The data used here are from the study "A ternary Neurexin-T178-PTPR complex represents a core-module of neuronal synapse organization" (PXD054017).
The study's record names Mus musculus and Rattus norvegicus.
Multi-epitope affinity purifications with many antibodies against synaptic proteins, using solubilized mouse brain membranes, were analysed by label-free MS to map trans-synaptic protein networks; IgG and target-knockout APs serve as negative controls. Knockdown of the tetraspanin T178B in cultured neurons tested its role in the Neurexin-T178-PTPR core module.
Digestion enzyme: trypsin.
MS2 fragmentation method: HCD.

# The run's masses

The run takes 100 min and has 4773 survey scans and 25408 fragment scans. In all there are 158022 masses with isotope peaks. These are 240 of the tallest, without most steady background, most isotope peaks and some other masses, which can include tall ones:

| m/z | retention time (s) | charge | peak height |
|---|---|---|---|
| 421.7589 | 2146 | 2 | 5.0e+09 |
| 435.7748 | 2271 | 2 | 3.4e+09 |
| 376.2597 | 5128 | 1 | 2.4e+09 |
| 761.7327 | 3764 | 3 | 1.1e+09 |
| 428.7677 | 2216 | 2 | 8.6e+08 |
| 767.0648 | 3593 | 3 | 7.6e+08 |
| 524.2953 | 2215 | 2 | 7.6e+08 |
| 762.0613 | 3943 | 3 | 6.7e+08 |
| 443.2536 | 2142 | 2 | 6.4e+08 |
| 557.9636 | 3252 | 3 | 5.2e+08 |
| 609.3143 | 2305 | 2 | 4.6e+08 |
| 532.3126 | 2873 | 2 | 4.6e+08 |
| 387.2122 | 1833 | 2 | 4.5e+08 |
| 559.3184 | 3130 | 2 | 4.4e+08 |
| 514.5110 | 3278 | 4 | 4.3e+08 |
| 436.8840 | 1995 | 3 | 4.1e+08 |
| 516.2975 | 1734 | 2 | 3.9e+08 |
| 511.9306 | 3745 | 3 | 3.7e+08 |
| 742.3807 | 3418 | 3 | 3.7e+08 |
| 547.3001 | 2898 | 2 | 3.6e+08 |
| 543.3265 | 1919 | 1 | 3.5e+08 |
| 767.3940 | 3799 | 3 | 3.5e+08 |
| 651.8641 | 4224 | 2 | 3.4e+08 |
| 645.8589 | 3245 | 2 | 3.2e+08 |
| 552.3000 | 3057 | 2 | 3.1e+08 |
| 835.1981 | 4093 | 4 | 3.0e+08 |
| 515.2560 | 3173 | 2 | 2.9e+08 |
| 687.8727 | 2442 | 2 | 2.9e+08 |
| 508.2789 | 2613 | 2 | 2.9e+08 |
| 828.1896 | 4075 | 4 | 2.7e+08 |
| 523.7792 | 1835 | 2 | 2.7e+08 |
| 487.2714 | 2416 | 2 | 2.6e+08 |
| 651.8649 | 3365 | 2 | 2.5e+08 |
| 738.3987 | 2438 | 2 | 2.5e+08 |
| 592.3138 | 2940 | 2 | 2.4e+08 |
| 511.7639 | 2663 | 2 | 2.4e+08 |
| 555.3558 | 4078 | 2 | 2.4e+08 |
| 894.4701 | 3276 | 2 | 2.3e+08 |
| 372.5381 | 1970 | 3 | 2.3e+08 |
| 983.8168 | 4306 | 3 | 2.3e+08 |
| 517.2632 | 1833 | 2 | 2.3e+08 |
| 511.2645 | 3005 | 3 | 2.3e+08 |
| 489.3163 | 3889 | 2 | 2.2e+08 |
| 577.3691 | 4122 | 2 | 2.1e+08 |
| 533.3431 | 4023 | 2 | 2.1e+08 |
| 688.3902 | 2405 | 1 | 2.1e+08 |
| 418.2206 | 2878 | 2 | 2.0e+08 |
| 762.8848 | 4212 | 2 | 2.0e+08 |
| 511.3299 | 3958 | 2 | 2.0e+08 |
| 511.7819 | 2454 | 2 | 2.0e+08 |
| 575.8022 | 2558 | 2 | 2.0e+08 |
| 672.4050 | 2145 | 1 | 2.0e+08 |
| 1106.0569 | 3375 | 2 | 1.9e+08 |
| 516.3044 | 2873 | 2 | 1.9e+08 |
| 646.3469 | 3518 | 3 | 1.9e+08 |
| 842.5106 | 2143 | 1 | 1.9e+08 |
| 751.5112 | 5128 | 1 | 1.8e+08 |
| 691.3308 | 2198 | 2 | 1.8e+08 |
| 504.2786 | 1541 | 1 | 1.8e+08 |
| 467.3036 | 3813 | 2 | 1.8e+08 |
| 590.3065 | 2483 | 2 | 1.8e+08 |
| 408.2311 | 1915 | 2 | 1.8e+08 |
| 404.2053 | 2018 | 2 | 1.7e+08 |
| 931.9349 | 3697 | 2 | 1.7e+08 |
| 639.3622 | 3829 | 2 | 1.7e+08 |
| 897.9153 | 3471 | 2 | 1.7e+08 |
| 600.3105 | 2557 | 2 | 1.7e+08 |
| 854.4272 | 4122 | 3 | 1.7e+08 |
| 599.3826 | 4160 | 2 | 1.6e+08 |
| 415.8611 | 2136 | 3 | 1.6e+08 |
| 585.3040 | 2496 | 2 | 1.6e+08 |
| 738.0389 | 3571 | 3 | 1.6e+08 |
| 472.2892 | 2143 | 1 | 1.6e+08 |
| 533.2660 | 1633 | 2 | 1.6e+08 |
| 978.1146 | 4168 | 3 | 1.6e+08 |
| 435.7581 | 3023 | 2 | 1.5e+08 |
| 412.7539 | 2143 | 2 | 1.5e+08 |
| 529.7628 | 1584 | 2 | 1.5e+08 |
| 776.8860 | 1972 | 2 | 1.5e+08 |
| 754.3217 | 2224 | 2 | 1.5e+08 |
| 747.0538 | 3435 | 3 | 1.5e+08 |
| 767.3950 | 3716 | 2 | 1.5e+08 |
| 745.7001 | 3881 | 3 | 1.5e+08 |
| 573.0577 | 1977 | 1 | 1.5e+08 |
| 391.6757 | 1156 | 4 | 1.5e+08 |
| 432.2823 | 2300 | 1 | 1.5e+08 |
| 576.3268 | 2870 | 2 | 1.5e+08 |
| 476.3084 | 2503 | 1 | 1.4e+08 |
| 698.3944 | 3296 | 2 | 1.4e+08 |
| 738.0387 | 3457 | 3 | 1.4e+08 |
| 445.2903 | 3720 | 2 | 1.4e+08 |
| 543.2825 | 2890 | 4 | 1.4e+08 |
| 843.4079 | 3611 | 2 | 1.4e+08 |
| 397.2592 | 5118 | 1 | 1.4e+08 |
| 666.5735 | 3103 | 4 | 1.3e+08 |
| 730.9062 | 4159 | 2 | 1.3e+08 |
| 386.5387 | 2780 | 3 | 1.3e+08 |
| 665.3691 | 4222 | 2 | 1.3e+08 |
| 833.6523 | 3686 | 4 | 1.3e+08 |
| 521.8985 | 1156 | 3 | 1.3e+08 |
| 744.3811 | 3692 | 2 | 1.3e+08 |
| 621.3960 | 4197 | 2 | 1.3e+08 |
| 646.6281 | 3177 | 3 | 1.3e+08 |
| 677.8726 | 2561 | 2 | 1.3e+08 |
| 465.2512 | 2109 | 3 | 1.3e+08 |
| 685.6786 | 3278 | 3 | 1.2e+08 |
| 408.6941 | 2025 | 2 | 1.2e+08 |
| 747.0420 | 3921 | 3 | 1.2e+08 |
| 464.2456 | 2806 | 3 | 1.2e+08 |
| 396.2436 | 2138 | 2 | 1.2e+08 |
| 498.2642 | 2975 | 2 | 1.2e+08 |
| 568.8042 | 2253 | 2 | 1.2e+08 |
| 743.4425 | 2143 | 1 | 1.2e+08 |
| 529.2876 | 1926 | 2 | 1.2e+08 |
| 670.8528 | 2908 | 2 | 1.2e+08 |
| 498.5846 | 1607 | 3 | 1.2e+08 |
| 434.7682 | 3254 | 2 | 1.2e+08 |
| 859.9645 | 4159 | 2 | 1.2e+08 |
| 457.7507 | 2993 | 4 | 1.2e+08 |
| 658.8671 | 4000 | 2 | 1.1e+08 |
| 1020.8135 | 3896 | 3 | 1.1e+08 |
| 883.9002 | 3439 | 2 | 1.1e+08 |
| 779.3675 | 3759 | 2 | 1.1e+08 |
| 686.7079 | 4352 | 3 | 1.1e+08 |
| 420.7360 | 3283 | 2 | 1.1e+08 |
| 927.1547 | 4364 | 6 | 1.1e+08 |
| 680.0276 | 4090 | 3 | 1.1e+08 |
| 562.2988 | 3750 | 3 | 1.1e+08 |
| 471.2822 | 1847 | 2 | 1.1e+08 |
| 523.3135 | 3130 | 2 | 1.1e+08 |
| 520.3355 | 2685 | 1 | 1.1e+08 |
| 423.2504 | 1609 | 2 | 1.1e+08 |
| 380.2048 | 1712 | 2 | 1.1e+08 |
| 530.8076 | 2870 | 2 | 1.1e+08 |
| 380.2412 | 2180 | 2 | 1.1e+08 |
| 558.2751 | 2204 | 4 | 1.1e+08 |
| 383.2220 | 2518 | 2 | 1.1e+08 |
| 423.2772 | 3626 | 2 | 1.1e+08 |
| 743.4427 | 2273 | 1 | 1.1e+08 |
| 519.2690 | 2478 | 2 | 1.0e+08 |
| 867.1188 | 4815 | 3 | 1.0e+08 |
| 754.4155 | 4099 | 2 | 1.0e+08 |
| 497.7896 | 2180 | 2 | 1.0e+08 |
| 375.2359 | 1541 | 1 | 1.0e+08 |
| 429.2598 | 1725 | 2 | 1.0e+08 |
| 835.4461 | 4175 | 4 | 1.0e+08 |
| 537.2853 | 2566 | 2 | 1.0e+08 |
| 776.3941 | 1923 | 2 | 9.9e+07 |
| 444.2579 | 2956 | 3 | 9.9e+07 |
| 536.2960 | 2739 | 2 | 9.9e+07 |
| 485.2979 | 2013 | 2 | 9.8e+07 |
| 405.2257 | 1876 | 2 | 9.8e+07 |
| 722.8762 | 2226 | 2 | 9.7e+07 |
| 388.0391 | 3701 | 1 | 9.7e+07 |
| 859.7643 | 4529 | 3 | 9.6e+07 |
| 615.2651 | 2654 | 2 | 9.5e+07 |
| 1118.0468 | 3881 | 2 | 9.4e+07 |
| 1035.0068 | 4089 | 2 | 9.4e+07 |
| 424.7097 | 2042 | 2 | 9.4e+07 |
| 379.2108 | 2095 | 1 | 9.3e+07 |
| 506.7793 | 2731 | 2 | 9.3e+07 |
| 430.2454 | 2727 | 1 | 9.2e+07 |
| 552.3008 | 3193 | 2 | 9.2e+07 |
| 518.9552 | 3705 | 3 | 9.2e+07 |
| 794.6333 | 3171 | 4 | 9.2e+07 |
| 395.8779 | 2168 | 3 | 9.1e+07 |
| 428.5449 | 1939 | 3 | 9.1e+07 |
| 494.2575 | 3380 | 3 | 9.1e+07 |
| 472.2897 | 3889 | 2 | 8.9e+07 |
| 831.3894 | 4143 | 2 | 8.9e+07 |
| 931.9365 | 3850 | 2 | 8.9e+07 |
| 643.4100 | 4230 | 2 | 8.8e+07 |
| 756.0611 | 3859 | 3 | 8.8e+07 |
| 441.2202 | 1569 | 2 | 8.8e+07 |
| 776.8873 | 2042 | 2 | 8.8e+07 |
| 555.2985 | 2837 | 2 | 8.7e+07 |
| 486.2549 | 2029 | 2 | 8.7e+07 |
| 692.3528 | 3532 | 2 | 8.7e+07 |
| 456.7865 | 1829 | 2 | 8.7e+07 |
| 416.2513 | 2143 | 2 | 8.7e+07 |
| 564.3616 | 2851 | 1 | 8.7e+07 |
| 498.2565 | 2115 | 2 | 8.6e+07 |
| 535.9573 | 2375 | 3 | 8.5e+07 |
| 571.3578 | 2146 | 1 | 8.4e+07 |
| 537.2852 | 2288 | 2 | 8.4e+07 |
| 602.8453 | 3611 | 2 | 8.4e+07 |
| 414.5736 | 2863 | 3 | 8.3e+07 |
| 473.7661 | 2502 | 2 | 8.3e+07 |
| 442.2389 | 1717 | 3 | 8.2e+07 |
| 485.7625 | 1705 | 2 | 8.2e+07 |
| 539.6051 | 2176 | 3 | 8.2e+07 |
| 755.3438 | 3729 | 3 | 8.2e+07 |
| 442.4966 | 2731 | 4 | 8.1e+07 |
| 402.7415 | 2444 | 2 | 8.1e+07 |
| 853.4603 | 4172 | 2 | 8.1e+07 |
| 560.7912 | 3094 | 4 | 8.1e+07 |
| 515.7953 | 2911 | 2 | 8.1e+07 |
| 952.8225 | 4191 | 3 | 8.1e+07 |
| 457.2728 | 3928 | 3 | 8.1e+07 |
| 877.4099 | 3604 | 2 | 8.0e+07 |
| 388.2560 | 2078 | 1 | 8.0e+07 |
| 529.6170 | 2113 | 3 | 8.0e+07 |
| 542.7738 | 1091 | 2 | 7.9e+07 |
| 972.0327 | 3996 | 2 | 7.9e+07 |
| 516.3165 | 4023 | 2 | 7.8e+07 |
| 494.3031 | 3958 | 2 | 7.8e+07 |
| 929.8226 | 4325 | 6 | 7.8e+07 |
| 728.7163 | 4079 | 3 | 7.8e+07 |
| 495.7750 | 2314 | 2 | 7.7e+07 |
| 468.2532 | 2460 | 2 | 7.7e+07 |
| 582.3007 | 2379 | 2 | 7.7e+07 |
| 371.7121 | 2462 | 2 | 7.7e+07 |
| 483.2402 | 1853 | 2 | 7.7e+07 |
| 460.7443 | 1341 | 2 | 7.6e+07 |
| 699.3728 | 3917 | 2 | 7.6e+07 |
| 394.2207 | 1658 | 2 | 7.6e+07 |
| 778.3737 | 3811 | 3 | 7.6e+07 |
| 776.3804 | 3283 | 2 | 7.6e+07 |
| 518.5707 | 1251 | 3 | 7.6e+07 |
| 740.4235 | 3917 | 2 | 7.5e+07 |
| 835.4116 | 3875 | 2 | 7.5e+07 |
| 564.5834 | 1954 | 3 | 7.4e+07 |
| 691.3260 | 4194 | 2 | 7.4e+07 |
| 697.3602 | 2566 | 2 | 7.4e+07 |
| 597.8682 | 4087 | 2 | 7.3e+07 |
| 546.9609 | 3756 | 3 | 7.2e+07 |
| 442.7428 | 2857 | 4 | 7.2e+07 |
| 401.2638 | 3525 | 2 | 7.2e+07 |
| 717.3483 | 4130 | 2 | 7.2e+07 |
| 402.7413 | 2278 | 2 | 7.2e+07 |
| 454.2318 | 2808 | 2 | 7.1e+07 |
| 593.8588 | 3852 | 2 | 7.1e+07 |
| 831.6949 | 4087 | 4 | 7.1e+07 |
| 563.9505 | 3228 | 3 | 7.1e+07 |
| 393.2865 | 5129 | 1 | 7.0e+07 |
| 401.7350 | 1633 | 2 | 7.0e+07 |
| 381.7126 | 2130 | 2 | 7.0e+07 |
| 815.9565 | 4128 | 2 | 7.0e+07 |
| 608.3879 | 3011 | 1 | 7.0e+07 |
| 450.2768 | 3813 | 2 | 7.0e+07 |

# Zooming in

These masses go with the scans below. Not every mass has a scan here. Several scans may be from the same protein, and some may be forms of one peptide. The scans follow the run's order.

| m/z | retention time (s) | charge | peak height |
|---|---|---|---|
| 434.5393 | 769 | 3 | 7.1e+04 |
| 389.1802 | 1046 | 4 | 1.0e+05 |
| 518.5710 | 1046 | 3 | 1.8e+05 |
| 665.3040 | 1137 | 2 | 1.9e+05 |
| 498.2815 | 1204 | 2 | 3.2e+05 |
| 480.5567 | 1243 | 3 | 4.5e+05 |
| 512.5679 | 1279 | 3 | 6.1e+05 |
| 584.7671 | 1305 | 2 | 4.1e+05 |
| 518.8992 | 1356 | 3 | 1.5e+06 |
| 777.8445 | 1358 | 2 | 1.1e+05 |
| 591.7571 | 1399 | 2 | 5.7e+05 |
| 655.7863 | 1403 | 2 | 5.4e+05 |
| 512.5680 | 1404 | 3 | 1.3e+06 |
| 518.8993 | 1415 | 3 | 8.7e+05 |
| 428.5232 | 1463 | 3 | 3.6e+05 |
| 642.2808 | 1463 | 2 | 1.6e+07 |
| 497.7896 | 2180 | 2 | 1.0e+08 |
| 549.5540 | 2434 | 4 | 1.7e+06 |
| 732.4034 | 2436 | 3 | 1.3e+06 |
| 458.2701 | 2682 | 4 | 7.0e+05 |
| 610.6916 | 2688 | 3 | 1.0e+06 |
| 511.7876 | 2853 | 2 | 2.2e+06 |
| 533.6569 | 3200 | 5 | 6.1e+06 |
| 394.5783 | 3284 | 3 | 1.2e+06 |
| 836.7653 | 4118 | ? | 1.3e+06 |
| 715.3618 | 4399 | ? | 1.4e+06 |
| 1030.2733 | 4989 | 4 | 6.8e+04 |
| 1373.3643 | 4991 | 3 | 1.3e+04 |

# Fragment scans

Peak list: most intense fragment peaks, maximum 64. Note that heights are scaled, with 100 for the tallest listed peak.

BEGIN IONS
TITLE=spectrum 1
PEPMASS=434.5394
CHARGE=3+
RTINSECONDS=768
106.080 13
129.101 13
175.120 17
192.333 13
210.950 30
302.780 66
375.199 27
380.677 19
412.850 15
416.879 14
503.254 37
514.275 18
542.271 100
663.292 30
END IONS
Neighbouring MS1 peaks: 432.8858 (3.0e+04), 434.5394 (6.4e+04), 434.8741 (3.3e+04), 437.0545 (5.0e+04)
Peptide candidates:
#1 RPSSGGPC(+57.02)QAER (confidence 90%)
Source protein: Neurexin-2 (Nrxn2, Q63374, Rattus norvegicus)
Ions assigned:
mz,ion
175.120,y1+
375.199,y3+
503.254,y4+
663.292,y5+
380.677,y6++
542.271,b6+
514.275,a6+

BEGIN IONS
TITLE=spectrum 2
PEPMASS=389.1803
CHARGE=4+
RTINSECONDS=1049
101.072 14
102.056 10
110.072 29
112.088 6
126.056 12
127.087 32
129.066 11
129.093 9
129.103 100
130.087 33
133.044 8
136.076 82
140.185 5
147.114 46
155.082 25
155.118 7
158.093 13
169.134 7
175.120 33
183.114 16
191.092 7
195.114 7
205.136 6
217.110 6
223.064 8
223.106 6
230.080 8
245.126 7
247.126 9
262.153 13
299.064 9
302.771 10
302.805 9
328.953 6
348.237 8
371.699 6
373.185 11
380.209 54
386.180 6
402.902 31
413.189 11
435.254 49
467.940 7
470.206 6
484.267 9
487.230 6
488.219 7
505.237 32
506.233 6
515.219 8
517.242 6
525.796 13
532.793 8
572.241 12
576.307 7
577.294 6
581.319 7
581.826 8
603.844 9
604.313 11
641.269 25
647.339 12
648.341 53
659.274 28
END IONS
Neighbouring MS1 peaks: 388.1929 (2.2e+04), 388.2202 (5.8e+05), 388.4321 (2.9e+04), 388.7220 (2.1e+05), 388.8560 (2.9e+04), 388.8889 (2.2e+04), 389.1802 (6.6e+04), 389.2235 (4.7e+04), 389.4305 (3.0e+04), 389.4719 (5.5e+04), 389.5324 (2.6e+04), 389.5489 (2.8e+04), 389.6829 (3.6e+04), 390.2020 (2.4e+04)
Peptide candidates:
#1 NRDEGSYQVDQSR (confidence 99%)
Source protein: Neurexin-2 (Nrxn2, Q63374, Rattus norvegicus)
Ions assigned:
mz,ion
175.120,y1+
262.153,y2+
505.237,y4+
604.313,y5+
386.180,b3+
515.219,b4+
572.241,b5+
659.274,b6+
158.093,y1-NH3+
245.126,y2-NH3+
373.185,y3-NH3+
487.230,y4-H2O+
488.219,y4-NH3+
641.269,b6-H2O+
101.072,Imm-Q
102.056,Imm-E
112.088,Imm-R-NH3
136.076,Imm-Y

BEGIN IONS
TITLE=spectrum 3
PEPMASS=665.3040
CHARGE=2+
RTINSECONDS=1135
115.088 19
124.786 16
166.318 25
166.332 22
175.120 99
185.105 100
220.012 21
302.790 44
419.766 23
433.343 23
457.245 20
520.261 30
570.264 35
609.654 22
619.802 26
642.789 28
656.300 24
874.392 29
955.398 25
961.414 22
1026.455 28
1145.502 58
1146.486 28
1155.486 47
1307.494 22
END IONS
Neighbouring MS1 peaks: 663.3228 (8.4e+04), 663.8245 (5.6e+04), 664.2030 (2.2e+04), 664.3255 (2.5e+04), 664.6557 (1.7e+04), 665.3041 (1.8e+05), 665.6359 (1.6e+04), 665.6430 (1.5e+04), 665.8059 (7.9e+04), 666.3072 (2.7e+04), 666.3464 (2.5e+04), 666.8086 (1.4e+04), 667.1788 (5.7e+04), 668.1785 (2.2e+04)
Peptide candidates:
#1 (+27.99)-RPSSGGPC(+57.02)QAER (confidence 85%)
Source protein: Neurexin-2 (Nrxn2, Q63374, Rattus norvegicus)
Ions assigned:
mz,ion
175.120,y1+
874.392,y8+
961.414,y9+
1145.502,y11+
185.105,b1+
570.264,b6+
955.398,b9+
1026.455,b10+
1155.486,b11+
656.300,precursor-H2O++

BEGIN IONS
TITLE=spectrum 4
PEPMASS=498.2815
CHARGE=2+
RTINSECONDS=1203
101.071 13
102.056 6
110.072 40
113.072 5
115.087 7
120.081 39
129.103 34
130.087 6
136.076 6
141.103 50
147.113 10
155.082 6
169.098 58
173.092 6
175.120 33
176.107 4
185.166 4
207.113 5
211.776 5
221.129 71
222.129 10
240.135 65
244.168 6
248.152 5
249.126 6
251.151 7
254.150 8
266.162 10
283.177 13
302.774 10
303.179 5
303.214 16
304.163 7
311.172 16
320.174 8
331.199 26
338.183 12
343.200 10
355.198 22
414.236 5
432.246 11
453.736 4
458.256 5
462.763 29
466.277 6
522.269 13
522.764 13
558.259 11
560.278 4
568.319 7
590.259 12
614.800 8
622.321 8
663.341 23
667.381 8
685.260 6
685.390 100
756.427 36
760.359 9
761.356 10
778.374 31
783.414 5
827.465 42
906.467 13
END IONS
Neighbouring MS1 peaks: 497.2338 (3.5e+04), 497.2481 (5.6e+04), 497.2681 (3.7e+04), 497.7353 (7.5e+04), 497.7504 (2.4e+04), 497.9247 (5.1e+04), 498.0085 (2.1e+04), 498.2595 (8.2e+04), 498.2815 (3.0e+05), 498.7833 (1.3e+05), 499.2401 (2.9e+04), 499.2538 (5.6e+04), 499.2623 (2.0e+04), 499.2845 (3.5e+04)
Peptide candidates:
#1 APAAPK(+27.99)TPSK (confidence 90%)
Source protein: Neurexin-2 (Nrxn2, Q63374, Rattus norvegicus)
Ions assigned:
mz,ion
147.113,y1+
331.199,y3+
432.246,y4+
685.390,y6+
343.200,y6++
756.427,y7+
827.465,y8+
414.236,y8++
462.763,y9++
169.098,b2+
240.135,b3+
311.172,b4+
129.103,y1-H2O+
130.087,y1-NH3+
667.381,y6-H2O+
141.103,a2+
283.177,a4+
254.150,internal PK(+27.99)
355.198,internal PK(+27.99)T

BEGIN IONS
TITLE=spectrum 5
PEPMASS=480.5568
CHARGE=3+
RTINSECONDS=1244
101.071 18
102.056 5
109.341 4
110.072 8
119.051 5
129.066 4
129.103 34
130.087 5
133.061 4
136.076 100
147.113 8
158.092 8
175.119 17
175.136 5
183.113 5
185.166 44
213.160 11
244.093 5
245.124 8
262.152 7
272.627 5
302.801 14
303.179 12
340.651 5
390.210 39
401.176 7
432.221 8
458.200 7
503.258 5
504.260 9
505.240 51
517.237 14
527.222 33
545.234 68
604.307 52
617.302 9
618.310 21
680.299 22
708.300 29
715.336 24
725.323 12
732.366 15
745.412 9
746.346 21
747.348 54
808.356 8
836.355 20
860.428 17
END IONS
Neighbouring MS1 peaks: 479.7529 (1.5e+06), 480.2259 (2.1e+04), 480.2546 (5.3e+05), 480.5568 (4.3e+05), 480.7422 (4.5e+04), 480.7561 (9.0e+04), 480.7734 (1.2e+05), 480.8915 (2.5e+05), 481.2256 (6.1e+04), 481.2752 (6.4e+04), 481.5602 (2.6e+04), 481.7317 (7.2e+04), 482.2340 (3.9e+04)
Against scan 2, this peptide measures about 114.04 Da lighter. Recurring here: scan 2's y1+, y2+, y4+ and y5+. Moved by the same mass: that scan's b4+ to 401.176 (b3+ here), b5+ to 458.200 (b4+ here), b6+ to 545.234 (b5+ here).
Peptide candidates:
#1 RDEGSYQVDQSR (confidence 99%)
Source protein: Neurexin-2 (Nrxn2, Q63374, Rattus norvegicus)
Ions assigned:
mz,ion
175.119,y1+
262.152,y2+
390.210,y3+
505.240,y4+
604.307,y5+
732.366,y6+
401.176,b3+
458.200,b4+
545.234,b5+
708.300,b6+
836.355,b7+
158.092,y1-NH3+
245.124,y2-NH3+
715.336,y6-NH3+
527.222,b5-H2O+
517.237,a5+
680.299,a6+
808.356,a7+
244.093,internal DQ
101.071,Imm-Q
102.056,Imm-E
136.076,Imm-Y

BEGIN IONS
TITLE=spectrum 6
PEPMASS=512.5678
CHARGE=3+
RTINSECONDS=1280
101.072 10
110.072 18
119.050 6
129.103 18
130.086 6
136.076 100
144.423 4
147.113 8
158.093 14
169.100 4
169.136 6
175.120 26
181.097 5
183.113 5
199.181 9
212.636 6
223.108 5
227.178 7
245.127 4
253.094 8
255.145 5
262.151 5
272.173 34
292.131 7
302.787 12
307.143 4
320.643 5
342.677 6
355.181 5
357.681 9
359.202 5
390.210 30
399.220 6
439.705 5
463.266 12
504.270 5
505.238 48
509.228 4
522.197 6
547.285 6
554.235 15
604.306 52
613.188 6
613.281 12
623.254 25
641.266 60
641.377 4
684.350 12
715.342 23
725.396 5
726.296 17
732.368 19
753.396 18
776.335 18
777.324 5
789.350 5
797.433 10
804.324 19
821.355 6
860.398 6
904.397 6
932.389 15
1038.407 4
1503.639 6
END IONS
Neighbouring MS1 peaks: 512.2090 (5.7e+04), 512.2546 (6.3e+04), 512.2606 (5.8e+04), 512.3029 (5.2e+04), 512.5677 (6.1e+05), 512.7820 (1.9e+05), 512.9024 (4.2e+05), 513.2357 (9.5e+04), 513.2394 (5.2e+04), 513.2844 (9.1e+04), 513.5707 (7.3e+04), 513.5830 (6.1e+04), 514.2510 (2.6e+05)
Relative to scan 2, the neutral mass is about 18.01 Da lighter. Shared peaks include that scan's y1+, y2+, y4+ and y5+. Shifted by that mass: that scan's b5+ to 554.235, b6+ to 641.266.
Peptide candidates:
#1 NRD(-18.01)EGSYQVDQSR (confidence 55%)
#2 NRDE(-18.01)GSYQVDQSR (confidence 30%)
Source protein: Neurexin-2 (Nrxn2, Q63374, Rattus norvegicus)
Ions assigned (best match):
mz,ion
175.120,y1+
262.151,y2+
390.210,y3+
505.238,y4+
604.306,y5+
732.368,y6+
554.235,b5+
641.266,b6+
804.324,b7+
932.389,b8+
158.093,y1-NH3+
245.127,y2-NH3+
715.342,y6-NH3+
357.681,y6-H2O++
439.705,y7-NH3++
623.254,b6-H2O+
776.335,a7+
904.397,a8+
292.131,internal YQ
101.072,Imm-Q
136.076,Imm-Y

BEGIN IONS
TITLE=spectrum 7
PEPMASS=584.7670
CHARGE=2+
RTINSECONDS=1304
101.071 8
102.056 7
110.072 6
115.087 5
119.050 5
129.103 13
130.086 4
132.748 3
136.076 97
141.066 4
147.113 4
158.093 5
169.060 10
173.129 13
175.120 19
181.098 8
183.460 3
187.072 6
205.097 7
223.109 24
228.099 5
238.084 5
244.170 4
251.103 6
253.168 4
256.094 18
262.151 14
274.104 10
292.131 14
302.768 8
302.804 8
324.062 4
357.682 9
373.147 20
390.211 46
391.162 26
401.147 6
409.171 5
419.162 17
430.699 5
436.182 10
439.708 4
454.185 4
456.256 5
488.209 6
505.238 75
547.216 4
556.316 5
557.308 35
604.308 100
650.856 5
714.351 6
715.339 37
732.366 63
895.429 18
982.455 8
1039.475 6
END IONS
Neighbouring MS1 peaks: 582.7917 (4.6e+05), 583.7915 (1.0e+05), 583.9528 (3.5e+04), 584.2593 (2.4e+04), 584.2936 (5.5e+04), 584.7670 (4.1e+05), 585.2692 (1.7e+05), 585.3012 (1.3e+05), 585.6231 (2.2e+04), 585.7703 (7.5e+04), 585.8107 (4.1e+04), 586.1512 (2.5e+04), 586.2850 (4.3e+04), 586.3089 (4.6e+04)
Against scan 5, this peptide measures about 271.13 Da lighter. Shared peaks include that scan's y1+, y2+, y3+, y4+, y5+ and y6+. Shifted by that mass: scan 5's b4+ to 187.072 (b2+ here), b5+ to 274.104 (b3+ here).
Peptide candidates:
#1 EGSYQVDQSR (confidence 99%)
Source protein: Neurexin-2 (Nrxn2, Q63374, Rattus norvegicus)
Ions assigned:
mz,ion
175.120,y1+
262.151,y2+
390.211,y3+
505.238,y4+
604.308,y5+
732.366,y6+
895.429,y7+
982.455,y8+
1039.475,y9+
187.072,b2+
274.104,b3+
158.093,y1-NH3+
488.209,y4-NH3+
714.351,y6-H2O+
715.339,y6-NH3+
357.682,y6-H2O++
439.708,y7-NH3++
169.060,b2-H2O+
256.094,b3-H2O+
419.162,b4-H2O+
547.216,b5-H2O+
102.056,a1+
223.109,internal SY-CO
251.103,internal SY
292.131,internal YQ
436.182,internal GSYQ
101.071,Imm-Q
136.076,Imm-Y

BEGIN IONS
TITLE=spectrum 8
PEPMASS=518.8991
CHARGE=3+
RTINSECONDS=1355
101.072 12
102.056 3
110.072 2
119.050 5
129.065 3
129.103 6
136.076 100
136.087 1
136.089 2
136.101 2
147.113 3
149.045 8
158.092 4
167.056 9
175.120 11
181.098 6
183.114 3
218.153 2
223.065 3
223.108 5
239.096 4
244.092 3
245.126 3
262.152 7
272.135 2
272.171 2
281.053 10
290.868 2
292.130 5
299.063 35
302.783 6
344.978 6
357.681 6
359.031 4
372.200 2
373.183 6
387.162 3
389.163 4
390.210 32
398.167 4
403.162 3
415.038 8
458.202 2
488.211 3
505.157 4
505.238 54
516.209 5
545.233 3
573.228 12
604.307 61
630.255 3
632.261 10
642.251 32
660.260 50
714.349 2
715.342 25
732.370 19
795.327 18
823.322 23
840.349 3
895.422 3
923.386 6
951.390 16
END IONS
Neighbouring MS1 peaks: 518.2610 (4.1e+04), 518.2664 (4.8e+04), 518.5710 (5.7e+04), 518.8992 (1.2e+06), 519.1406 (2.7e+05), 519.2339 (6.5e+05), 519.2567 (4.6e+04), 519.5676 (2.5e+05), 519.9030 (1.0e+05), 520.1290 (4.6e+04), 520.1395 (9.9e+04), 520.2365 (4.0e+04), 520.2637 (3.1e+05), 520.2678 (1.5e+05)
Against scan 2, the neutral mass is about 0.98 Da heavier. The peaks in common include that scan's y1+, y2+, y4+ and y5+. Shifted by that mass: that scan's b3+ to 387.162, b4+ to 516.209, b5+ to 573.228, b6+ to 660.260.
Peptide candidates:
#1 N(+0.98)RDEGSYQVDQSR (confidence 99%)
Source protein: Neurexin-2 (Nrxn2, Q63374, Rattus norvegicus)
Ions assigned:
mz,ion
175.120,y1+
262.152,y2+
390.210,y3+
505.238,y4+
604.307,y5+
732.370,y6+
895.422,y7+
272.135,b2+
387.162,b3+
516.209,b4+
573.228,b5+
660.260,b6+
823.322,b7+
951.390,b8+
158.092,y1-NH3+
245.126,y2-NH3+
372.200,y3-H2O+
373.183,y3-NH3+
488.211,y4-NH3+
714.349,y6-H2O+
715.342,y6-NH3+
357.681,y6-H2O++
642.251,b6-H2O+
403.162,b7-H2O++
545.233,a5+
632.261,a6+
795.327,a7+
923.386,a8+
244.092,internal DQ
292.130,internal YQ
458.202,internal RDEG
101.072,Imm-Q
102.056,Imm-E
136.076,Imm-Y

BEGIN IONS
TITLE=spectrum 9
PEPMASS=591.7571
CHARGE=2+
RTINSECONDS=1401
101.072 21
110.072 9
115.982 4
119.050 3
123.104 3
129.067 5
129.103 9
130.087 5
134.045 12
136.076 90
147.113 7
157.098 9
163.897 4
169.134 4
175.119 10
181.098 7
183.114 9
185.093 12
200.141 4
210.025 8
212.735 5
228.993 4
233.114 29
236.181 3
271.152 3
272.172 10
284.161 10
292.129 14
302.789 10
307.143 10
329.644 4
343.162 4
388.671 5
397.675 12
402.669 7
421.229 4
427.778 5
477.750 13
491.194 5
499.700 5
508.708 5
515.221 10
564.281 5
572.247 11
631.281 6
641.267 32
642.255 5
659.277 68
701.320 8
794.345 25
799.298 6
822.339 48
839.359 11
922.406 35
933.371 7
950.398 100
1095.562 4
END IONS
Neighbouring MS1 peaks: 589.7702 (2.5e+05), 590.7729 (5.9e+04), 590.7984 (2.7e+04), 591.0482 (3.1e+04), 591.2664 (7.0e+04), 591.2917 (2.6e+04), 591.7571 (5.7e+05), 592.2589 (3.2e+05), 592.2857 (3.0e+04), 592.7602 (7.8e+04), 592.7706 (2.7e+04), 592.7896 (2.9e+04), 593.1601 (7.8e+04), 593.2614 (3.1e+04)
Compared with scan 2, the neutral mass is about 371.19 Da lighter. Recurring here: that scan's b4+, b5+ and b6+. Moved by the same mass: that scan's y4+ to 134.045 (y1+ here), y5+ to 233.114 (y2+ here).
Peptide candidates:
#1 NRDEGSYQVD (confidence 99%)
Source protein: Neurexin-2 (Nrxn2, Q63374, Rattus norvegicus) (or a close relative)
Ions assigned:
mz,ion
134.045,y1+
233.114,y2+
271.152,b2+
515.221,b4+
572.247,b5+
659.277,b6+
822.339,b7+
950.398,b8+
343.162,y3-H2O+
641.267,b6-H2O+
642.255,b6-NH3+
402.669,b7-H2O++
933.371,b8-NH3+
631.281,a6+
794.345,a7+
922.406,a8+
292.129,internal YQ
101.072,Imm-Q
136.076,Imm-Y

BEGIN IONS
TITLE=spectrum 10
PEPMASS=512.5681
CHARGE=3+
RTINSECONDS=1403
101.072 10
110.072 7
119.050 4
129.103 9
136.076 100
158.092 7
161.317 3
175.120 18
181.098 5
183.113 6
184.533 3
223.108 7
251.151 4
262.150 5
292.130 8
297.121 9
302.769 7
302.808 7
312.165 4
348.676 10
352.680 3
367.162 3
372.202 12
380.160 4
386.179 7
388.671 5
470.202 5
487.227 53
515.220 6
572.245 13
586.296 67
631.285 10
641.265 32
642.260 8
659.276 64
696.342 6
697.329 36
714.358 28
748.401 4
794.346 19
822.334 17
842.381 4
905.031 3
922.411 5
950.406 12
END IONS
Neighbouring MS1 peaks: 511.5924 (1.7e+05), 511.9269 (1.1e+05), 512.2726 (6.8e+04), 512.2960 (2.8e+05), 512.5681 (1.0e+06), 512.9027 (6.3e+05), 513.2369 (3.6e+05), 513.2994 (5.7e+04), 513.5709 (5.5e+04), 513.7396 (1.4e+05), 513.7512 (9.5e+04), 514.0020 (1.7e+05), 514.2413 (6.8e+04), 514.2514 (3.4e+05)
Relative to scan 2, the neutral mass is about 18.01 Da lighter. Recurring here: that scan's b3+, b4+, b5+, b6+, y1+ and y2+. Moved by the same mass: scan 2's y4+ to 487.227, y5+ to 586.296.
Peptide candidates:
#1 NRDEGSYQVD(-18.01)QSR (confidence 50%)
#2 NRDEGSYQVDQS(-18.01)R (confidence 35%)
Source protein: Neurexin-2 (Nrxn2, Q63374, Rattus norvegicus)
Ions assigned (best match):
mz,ion
175.120,y1+
262.150,y2+
487.227,y4+
586.296,y5+
714.358,y6+
386.179,b3+
515.220,b4+
572.245,b5+
659.276,b6+
822.334,b7+
950.406,b8+
158.092,y1-NH3+
372.202,y3-H2O+
470.202,y4-NH3+
696.342,y6-H2O+
697.329,y6-NH3+
348.676,y6-H2O++
641.265,b6-H2O+
631.285,a6+
794.346,a7+
292.130,internal YQ
101.072,Imm-Q
136.076,Imm-Y

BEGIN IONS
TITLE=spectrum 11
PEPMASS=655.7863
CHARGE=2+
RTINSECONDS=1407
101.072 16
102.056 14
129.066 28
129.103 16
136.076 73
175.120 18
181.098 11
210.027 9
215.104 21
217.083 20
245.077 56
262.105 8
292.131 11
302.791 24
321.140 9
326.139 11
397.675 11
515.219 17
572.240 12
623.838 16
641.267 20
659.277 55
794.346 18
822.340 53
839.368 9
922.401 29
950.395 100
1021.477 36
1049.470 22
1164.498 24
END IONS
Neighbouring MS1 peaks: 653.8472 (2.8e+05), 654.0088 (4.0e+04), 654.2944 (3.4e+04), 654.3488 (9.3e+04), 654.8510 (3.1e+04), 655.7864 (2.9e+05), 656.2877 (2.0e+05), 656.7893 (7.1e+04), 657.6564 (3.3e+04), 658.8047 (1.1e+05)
Against scan 9, the neutral mass is about 128.06 Da heavier. Shared peaks include that scan's b4+, b5+, b6+, b7+ and b8+. Shifted by that mass: scan 9's y1+ to 262.105 (y2+ here).
Peptide candidates:
#1 NRDEGSYQVDQ (confidence 99%)
Source protein: Neurexin-2 (Nrxn2, Q63374, Rattus norvegicus)
Ions assigned:
mz,ion
262.105,y2+
515.219,b4+
572.240,b5+
659.277,b6+
822.340,b7+
950.395,b8+
1049.470,b9+
1164.498,b10+
129.066,y1-H2O+
245.077,y2-NH3+
641.267,b6-H2O+
321.140,b6-H2O++
794.346,a7+
922.401,a8+
1021.477,a9+
215.104,internal VD
292.131,internal YQ
101.072,Imm-Q
102.056,Imm-E
136.076,Imm-Y

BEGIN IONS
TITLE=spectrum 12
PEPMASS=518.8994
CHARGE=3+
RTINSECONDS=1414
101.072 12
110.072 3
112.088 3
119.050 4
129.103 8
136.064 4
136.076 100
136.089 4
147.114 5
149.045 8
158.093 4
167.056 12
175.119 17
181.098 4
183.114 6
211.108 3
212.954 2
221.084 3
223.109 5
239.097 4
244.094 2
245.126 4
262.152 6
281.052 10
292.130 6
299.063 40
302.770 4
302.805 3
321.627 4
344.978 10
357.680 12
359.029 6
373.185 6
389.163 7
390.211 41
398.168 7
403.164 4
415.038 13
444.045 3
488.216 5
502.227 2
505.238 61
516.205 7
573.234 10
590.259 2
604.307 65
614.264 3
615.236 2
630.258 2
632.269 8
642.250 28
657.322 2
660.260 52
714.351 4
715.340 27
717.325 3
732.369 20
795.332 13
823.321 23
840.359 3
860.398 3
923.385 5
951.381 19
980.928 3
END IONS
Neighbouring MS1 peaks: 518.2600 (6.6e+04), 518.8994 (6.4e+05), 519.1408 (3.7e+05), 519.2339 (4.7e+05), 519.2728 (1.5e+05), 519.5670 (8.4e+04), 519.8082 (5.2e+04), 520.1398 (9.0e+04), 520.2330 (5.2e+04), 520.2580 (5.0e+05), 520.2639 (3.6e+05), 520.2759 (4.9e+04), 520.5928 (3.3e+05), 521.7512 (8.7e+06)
The same precursor as scan 8. Recurring here: that scan's b7+, b8+, y1+, y2+, y3+, y4+, y5+ and y6+.
Peptide candidates:
#1 N(+0.98)RDEGSYQVDQSR (confidence 98%)
Source protein: Neurexin-2 (Nrxn2, Q63374, Rattus norvegicus)
Ions assigned:
mz,ion
175.119,y1+
262.152,y2+
390.211,y3+
505.238,y4+
604.307,y5+
732.369,y6+
516.205,b4+
573.234,b5+
660.260,b6+
823.321,b7+
951.381,b8+
158.093,y1-NH3+
245.126,y2-NH3+
373.185,y3-NH3+
488.216,y4-NH3+
714.351,y6-H2O+
715.340,y6-NH3+
357.680,y6-H2O++
642.250,b6-H2O+
321.627,b6-H2O++
403.164,b7-H2O++
632.269,a6+
795.332,a7+
923.385,a8+
244.094,internal DQ
292.130,internal YQ
101.072,Imm-Q
112.088,Imm-R-NH3
136.076,Imm-Y

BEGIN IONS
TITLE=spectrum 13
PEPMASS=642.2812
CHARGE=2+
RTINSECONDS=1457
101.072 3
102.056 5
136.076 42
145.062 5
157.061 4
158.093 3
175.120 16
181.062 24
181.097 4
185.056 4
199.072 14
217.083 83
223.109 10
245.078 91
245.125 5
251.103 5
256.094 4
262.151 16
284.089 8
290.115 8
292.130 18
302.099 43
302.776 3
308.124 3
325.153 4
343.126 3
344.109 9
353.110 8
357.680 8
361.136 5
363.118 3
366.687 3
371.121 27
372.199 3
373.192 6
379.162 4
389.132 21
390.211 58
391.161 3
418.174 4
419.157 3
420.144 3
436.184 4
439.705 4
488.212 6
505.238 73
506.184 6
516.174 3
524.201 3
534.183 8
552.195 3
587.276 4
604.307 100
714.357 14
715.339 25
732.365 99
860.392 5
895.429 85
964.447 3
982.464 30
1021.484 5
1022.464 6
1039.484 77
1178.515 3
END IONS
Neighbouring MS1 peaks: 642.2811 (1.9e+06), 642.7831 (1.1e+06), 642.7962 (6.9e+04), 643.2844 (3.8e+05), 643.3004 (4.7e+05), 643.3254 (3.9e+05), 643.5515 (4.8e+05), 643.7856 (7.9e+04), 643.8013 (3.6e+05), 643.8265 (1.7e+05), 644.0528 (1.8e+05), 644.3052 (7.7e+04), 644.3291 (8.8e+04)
Against scan 7, the neutral mass is about 115.03 Da heavier. Shared peaks include scan 7's y2+, y3+, y4+, y5+, y6+, y7+, y8+ and y9+. Shifted by that mass: scan 7's b2+ to 302.099 (b3+ here), b3+ to 389.132 (b4+ here).
Peptide candidates:
#1 DEGSYQVDQSR (confidence 99%)
Source protein: Neurexin-2 (Nrxn2, Q63374, Rattus norvegicus)
Ions assigned:
mz,ion
175.120,y1+
262.151,y2+
390.211,y3+
505.238,y4+
604.307,y5+
732.365,y6+
366.687,y6++
895.429,y7+
982.464,y8+
1039.484,y9+
245.078,b2+
302.099,b3+
389.132,b4+
552.195,b5+
158.093,y1-NH3+
245.125,y2-NH3+
372.199,y3-H2O+
488.212,y4-NH3+
587.276,y5-NH3+
714.357,y6-H2O+
715.339,y6-NH3+
357.680,y6-H2O++
439.705,y7-NH3++
964.447,y8-H2O+
1022.464,y9-NH3+
284.089,b3-H2O+
371.121,b4-H2O+
534.183,b5-H2O+
217.083,a2+
361.136,a4+
524.201,a5+
145.062,internal GS
223.109,internal SY-CO
251.103,internal SY
290.115,internal GSY-H2O
292.130,internal YQ
308.124,internal GSY
379.162,internal SYQ
436.184,internal GSYQ
101.072,Imm-Q
102.056,Imm-E
136.076,Imm-Y

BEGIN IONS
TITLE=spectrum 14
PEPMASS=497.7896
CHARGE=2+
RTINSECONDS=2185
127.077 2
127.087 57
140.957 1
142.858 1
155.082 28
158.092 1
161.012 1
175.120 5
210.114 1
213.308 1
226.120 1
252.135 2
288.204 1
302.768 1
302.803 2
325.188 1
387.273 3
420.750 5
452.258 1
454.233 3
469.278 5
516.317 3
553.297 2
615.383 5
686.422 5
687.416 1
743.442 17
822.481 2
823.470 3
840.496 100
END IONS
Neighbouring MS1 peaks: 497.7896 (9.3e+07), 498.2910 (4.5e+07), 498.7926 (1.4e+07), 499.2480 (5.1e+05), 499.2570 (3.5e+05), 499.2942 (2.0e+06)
Peptide candidates:
#1 GPPGAVEVIR (confidence 99%)
Source protein: Neurexin-2 (Nrxn2, Q63374, Rattus norvegicus)
Ions assigned:
mz,ion
175.120,y1+
288.204,y2+
387.273,y3+
516.317,y4+
615.383,y5+
686.422,y6+
743.442,y7+
840.496,y8+
420.750,y8++
469.278,y9++
155.082,b2+
252.135,b3+
158.092,y1-NH3+
822.481,y8-H2O+
823.470,y8-NH3+
127.087,a2+
226.120,internal PGA
325.188,internal PGAV
454.233,internal PGAVE
553.297,internal PGAVEV

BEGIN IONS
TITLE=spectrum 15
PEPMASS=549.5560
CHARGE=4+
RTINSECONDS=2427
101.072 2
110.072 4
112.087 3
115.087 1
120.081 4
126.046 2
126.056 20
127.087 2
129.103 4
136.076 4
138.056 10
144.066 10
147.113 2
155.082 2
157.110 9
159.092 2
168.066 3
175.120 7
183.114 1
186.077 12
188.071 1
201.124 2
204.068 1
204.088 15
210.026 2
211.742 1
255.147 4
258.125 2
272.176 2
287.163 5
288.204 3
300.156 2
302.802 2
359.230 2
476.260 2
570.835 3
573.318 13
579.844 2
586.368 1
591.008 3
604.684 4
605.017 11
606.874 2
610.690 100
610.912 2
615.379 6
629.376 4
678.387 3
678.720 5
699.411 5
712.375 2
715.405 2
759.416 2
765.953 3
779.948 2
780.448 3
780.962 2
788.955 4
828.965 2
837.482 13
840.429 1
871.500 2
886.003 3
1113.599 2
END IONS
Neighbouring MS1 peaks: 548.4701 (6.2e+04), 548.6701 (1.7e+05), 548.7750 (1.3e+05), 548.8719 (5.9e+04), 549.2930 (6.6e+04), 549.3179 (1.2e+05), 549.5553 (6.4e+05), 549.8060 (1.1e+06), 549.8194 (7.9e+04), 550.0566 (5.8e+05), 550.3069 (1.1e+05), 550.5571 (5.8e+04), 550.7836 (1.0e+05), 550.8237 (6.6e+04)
Peptide candidates:
#1 RPPPLRPGVTSVPGFPR plus O-linked sugar of composition HexNAc1Hex1 (+365.132 Da), site not determined (confidence 90%)
Source protein: Neurexin-2 (Nrxn2, Q63374, Rattus norvegicus)
Ions assigned:
mz,ion
175.120,y1+
272.176,y2+
476.260,y4+
573.318,y5+
287.163,y5++
759.416,y7+
1113.599,y11+
788.955,y15++
837.482,y16++
359.230,b6++
579.844,b11++
629.376,b12++
779.948,b15++
157.110,y1-H2O+
255.147,y2-NH3+
780.448,y15-NH3++
828.965,y16-NH3++
570.835,b11-H2O++
138.056,ox HexNAc fragment
144.066,ox HexNAc fragment
168.066,ox HexNAc-2H2O
186.077,ox HexNAc-H2O
204.088,ox HexNAc
610.690,Y0+++
678.387,Y1+++
127.087,internal PG-CO
155.082,internal PG
183.114,internal VT-H2O
201.124,internal VT
112.087,Imm-R-NH3
120.081,Imm-F
678.720,Y1+++ 13C

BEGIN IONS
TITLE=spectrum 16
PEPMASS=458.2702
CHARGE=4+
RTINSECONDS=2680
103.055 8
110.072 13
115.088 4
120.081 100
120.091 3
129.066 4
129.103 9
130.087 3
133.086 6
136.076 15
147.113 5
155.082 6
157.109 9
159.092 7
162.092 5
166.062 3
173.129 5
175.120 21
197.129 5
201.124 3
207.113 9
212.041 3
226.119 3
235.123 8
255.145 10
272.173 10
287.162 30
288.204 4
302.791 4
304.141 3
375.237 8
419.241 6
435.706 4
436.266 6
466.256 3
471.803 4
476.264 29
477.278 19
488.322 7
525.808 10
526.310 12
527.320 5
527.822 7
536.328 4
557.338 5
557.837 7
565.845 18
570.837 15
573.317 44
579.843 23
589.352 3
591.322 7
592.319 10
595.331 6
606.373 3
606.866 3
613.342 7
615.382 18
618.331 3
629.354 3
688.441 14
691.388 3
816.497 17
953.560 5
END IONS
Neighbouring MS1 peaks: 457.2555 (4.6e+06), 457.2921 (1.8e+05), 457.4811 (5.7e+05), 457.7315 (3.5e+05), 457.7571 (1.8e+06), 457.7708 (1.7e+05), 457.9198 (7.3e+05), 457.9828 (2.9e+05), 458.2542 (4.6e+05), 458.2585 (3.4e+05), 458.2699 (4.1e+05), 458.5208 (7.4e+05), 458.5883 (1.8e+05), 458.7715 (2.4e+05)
Peptide candidates:
#1 RPPPLRPGVTSVPGFPR (confidence 99%)
Source protein: Neurexin-2 (Nrxn2, Q63374, Rattus norvegicus)
Ions assigned:
mz,ion
175.120,y1+
272.173,y2+
419.241,y3+
476.264,y4+
573.317,y5+
287.162,y5++
526.310,y15+++
436.266,b8++
536.328,b10++
579.843,b11++
157.109,y1-H2O+
255.145,y2-NH3+
527.320,b10-H2O++
570.837,b11-H2O++
155.082,internal PG
173.129,internal VT-CO
197.129,internal VP
201.124,internal VT
120.081,Imm-F
Probably mixed in: FSSPHQSLLSIR (3+), giving y2+ 288.204, y3+ 375.237, y4+ 488.322, y6+ 688.441, y7+ 816.497, y8+ 953.560

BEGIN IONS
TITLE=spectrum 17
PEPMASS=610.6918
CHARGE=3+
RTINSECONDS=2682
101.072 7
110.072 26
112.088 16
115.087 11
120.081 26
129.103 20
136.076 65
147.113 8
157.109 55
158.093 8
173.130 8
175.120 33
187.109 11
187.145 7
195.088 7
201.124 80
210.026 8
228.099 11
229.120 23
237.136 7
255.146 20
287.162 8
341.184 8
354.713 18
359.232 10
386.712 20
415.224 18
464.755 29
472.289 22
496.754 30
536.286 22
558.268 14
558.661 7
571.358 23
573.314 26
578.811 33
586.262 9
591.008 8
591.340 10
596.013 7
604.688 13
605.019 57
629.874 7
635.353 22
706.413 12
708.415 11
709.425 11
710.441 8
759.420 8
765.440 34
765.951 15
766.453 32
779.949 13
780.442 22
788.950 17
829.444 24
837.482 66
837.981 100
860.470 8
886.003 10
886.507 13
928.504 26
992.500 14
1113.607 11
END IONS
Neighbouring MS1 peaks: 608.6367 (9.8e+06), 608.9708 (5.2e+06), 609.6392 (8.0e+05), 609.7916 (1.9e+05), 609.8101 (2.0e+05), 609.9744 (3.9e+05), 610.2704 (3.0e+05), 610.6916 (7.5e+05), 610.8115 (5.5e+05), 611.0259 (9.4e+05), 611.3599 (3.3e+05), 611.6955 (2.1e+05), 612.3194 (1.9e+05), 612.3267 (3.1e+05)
The same neutral mass as scan 16, in a different charge state and at about the same time. Recurring here: that scan's y1+, y5+ and y5++.
Peptide candidates:
#1 RPPPLRPGVTSVPGFPR (confidence 99%)
Source protein: Neurexin-2 (Nrxn2, Q63374, Rattus norvegicus)
Ions assigned:
mz,ion
175.120,y1+
573.314,y5+
287.162,y5++
759.420,y7+
860.470,y8+
1113.607,y11+
635.353,y12++
788.950,y15++
837.482,y16++
558.661,y16+++
359.232,b6++
706.413,b14++
779.949,b15++
157.109,y1-H2O+
158.093,y1-NH3+
255.146,y2-NH3+
780.442,y15-NH3++
237.136,b2-NH3+
604.688,precursor-H2O+++
605.019,precursor-NH3+++
341.184,internal SVPG
112.088,Imm-R-NH3
120.081,Imm-F
837.981,y16++ 13C

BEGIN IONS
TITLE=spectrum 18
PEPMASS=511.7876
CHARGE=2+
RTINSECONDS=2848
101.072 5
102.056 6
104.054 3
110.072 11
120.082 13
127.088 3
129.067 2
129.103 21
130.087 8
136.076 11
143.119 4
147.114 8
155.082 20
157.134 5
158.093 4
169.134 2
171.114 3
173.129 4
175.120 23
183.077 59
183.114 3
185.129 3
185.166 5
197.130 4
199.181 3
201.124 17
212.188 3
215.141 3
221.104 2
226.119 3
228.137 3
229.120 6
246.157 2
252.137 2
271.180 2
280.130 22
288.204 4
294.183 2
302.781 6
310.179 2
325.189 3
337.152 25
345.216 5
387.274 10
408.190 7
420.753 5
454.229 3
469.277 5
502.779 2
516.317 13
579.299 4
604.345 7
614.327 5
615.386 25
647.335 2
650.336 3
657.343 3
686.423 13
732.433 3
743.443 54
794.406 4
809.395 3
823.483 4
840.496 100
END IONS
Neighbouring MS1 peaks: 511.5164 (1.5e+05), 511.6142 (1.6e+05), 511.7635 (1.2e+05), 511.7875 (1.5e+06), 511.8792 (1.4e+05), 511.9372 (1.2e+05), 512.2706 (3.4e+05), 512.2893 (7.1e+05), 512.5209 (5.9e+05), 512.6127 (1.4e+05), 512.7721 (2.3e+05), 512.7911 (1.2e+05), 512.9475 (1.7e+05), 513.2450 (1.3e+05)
Against scan 14, this peptide measures about 28.00 Da heavier. Shared peaks include that scan's y3+, y4+, y5+, y6+, y7+, y8+, y8++ and y9++. Moved by the same mass: that scan's b2+ to 183.077, b3+ to 280.130.
Peptide candidates:
#1 (+27.99)-GPPGAVEVIR (confidence 85%)
Source protein: Neurexin-2 (Nrxn2, Q63374, Rattus norvegicus)
Ions assigned:
mz,ion
175.120,y1+
288.204,y2+
387.274,y3+
516.317,y4+
615.386,y5+
686.423,y6+
743.443,y7+
840.496,y8+
420.753,y8++
469.277,y9++
183.077,b2+
280.130,b3+
337.152,b4+
408.190,b5+
158.093,y1-NH3+
271.180,y2-NH3+
155.082,a2+
252.137,a3+
502.779,precursor-H2O++
101.072,internal GA-CO
129.067,internal GA
143.119,internal AV-CO
171.114,internal AV
201.124,internal VE-CO
226.119,internal PGA
228.137,internal GAV
229.120,internal VE
325.189,internal PGAV
454.229,internal PGAVE
102.056,Imm-E

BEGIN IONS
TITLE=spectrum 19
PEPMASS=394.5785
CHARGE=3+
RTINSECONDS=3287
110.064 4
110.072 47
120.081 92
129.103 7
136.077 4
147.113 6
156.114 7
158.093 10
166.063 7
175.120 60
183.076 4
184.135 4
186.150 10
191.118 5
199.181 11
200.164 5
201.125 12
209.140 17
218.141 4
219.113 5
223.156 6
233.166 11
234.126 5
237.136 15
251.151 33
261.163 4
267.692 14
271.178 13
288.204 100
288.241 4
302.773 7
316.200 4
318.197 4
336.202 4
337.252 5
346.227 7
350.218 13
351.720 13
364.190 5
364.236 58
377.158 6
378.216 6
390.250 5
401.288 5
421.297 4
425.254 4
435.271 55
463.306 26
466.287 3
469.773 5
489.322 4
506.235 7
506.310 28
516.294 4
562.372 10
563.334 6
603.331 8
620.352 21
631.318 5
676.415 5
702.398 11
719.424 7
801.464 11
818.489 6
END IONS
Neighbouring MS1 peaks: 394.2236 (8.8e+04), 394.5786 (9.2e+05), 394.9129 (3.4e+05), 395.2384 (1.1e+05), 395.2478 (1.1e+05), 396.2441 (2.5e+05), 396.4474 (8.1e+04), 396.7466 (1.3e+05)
Peptide candidates:
#1 LLHVVNAFLR (confidence 95%)
Source protein: Isoform 2 of Cytoplasmic FMR1-interacting protein 1 (Cyfip1, Q7TMB8-2, Mus musculus) (or a close relative)
Ions assigned:
mz,ion
175.120,y1+
288.204,y2+
435.271,y3+
218.141,y3++
506.310,y4+
620.352,y5+
719.424,y6+
818.489,y7+
364.236,b3+
463.306,b4+
562.372,b5+
676.415,b6+
158.093,y1-NH3+
271.178,y2-NH3+
603.331,y5-NH3+
702.398,y6-NH3+
801.464,y7-NH3+
469.773,y8-NH3++
346.227,b3-H2O+
199.181,a2+
191.118,internal AF-CO
209.140,internal HV-CO
219.113,internal AF
223.156,internal LH-CO
233.166,internal FL-CO
237.136,internal HV
251.151,internal LH
261.163,internal FL
336.202,internal HVV
350.218,internal LHV
110.072,Imm-H
120.081,Imm-F

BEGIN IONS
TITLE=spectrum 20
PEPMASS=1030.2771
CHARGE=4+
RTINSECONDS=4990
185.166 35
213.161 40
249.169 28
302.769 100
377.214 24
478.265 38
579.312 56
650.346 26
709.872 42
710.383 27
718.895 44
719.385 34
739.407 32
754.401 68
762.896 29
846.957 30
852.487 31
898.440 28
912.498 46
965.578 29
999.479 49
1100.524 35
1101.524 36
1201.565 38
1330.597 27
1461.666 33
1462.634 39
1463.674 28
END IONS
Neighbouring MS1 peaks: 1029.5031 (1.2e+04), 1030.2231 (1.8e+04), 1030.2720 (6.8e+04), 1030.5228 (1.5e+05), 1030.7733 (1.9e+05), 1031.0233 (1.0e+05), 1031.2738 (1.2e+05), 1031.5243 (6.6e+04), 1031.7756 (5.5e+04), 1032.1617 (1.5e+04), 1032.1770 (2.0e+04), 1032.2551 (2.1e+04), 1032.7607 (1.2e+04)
Peptide candidates:
#1 LVGEGPSVLLSAETTATTLLADMATTIMETTTTM(+15.99)ATTTTR (confidence 90%)
Source protein: Neurexin-2 (Nrxn2, Q63374, Rattus norvegicus)
Ions assigned:
mz,ion
377.214,y3+
478.265,y4+
579.312,y5+
650.346,y6+
898.440,y8+
999.479,y9+
1100.524,y10+
1201.565,y11+
1330.597,y12+
1461.666,y13+
213.161,b2+
739.407,b8+
852.487,b9+
965.578,b10+
185.166,a2+
1101.524,y10+ 13C

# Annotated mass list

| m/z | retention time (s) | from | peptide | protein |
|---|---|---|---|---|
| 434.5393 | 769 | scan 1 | RPSSGGPC(+57.02)QAER | Nrxn2 |
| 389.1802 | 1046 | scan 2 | NRDEGSYQVDQSR | Nrxn2 |
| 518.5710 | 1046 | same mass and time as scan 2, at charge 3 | NRDEGSYQVDQSR | Nrxn2 |
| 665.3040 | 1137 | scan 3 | (+27.99)-RPSSGGPC(+57.02)QAER | Nrxn2 |
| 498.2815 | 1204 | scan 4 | APAAPK(+27.99)TPSK | Nrxn2 |
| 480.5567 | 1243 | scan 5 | RDEGSYQVDQSR | Nrxn2 |
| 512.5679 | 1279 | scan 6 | NRD(-18.01)EGSYQVDQSR (site uncertain) | Nrxn2 |
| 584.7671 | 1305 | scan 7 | EGSYQVDQSR | Nrxn2 |
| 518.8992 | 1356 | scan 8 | N(+0.98)RDEGSYQVDQSR | Nrxn2 |
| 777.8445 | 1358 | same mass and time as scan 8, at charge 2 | N(+0.98)RDEGSYQVDQSR | Nrxn2 |
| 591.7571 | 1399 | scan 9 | NRDEGSYQVD | Nrxn2 (or a close relative) |
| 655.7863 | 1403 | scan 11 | NRDEGSYQVDQ | Nrxn2 |
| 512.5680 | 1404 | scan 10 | NRDEGSYQVD(-18.01)QSR (site uncertain) | Nrxn2 |
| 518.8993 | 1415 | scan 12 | N(+0.98)RDEGSYQVDQSR | Nrxn2 |
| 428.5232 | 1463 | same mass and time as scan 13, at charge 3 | DEGSYQVDQSR | Nrxn2 |
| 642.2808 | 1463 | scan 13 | DEGSYQVDQSR | Nrxn2 |
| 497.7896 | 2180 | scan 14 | GPPGAVEVIR | Nrxn2 |
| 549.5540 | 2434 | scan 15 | RPPPLRPGVTSVPGFPR and O-linked sugar of composition HexNAc1Hex1 (+365.132 Da), position not fixed by the fragments | Nrxn2 |
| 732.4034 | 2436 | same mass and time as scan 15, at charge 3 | RPPPLRPGVTSVPGFPR plus O-linked sugar of composition HexNAc1Hex1 (+365.132 Da), site not determined | Nrxn2 |
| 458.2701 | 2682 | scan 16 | RPPPLRPGVTSVPGFPR | Nrxn2 |
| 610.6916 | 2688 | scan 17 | RPPPLRPGVTSVPGFPR | Nrxn2 |
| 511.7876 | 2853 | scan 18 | (+27.99)-GPPGAVEVIR | Nrxn2 |
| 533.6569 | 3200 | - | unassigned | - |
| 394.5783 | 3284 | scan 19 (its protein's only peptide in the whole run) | LLHVVNAFLR | Cyfip1 (or a close relative) (rests on one peptide) |
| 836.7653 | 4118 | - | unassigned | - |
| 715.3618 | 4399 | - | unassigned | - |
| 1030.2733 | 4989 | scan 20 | LVGEGPSVLLSAETTATTLLADMATTIMETTTTM(+15.99)ATTTTR | Nrxn2 |
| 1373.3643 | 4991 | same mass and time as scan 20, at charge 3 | LVGEGPSVLLSAETTATTLLADMATTIMETTTTM(+15.99)ATTTTR | Nrxn2 |

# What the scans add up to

- Scans 1, 2, 3, 4, 5, 6, 7, 8, 9, 10, 11, 12, 13, 14, 15, 16, 17, 18 and 20: 11 peptides of Neurexin-2 (Nrxn2, Q63374, Rattus norvegicus). These scans cover residues 1342-1381, 1473-1484, 1595-1611, 1624-1633, 1665-1677 and 1695-1704 of its 1715 residues. 1 of the peptides could also come from a close relative.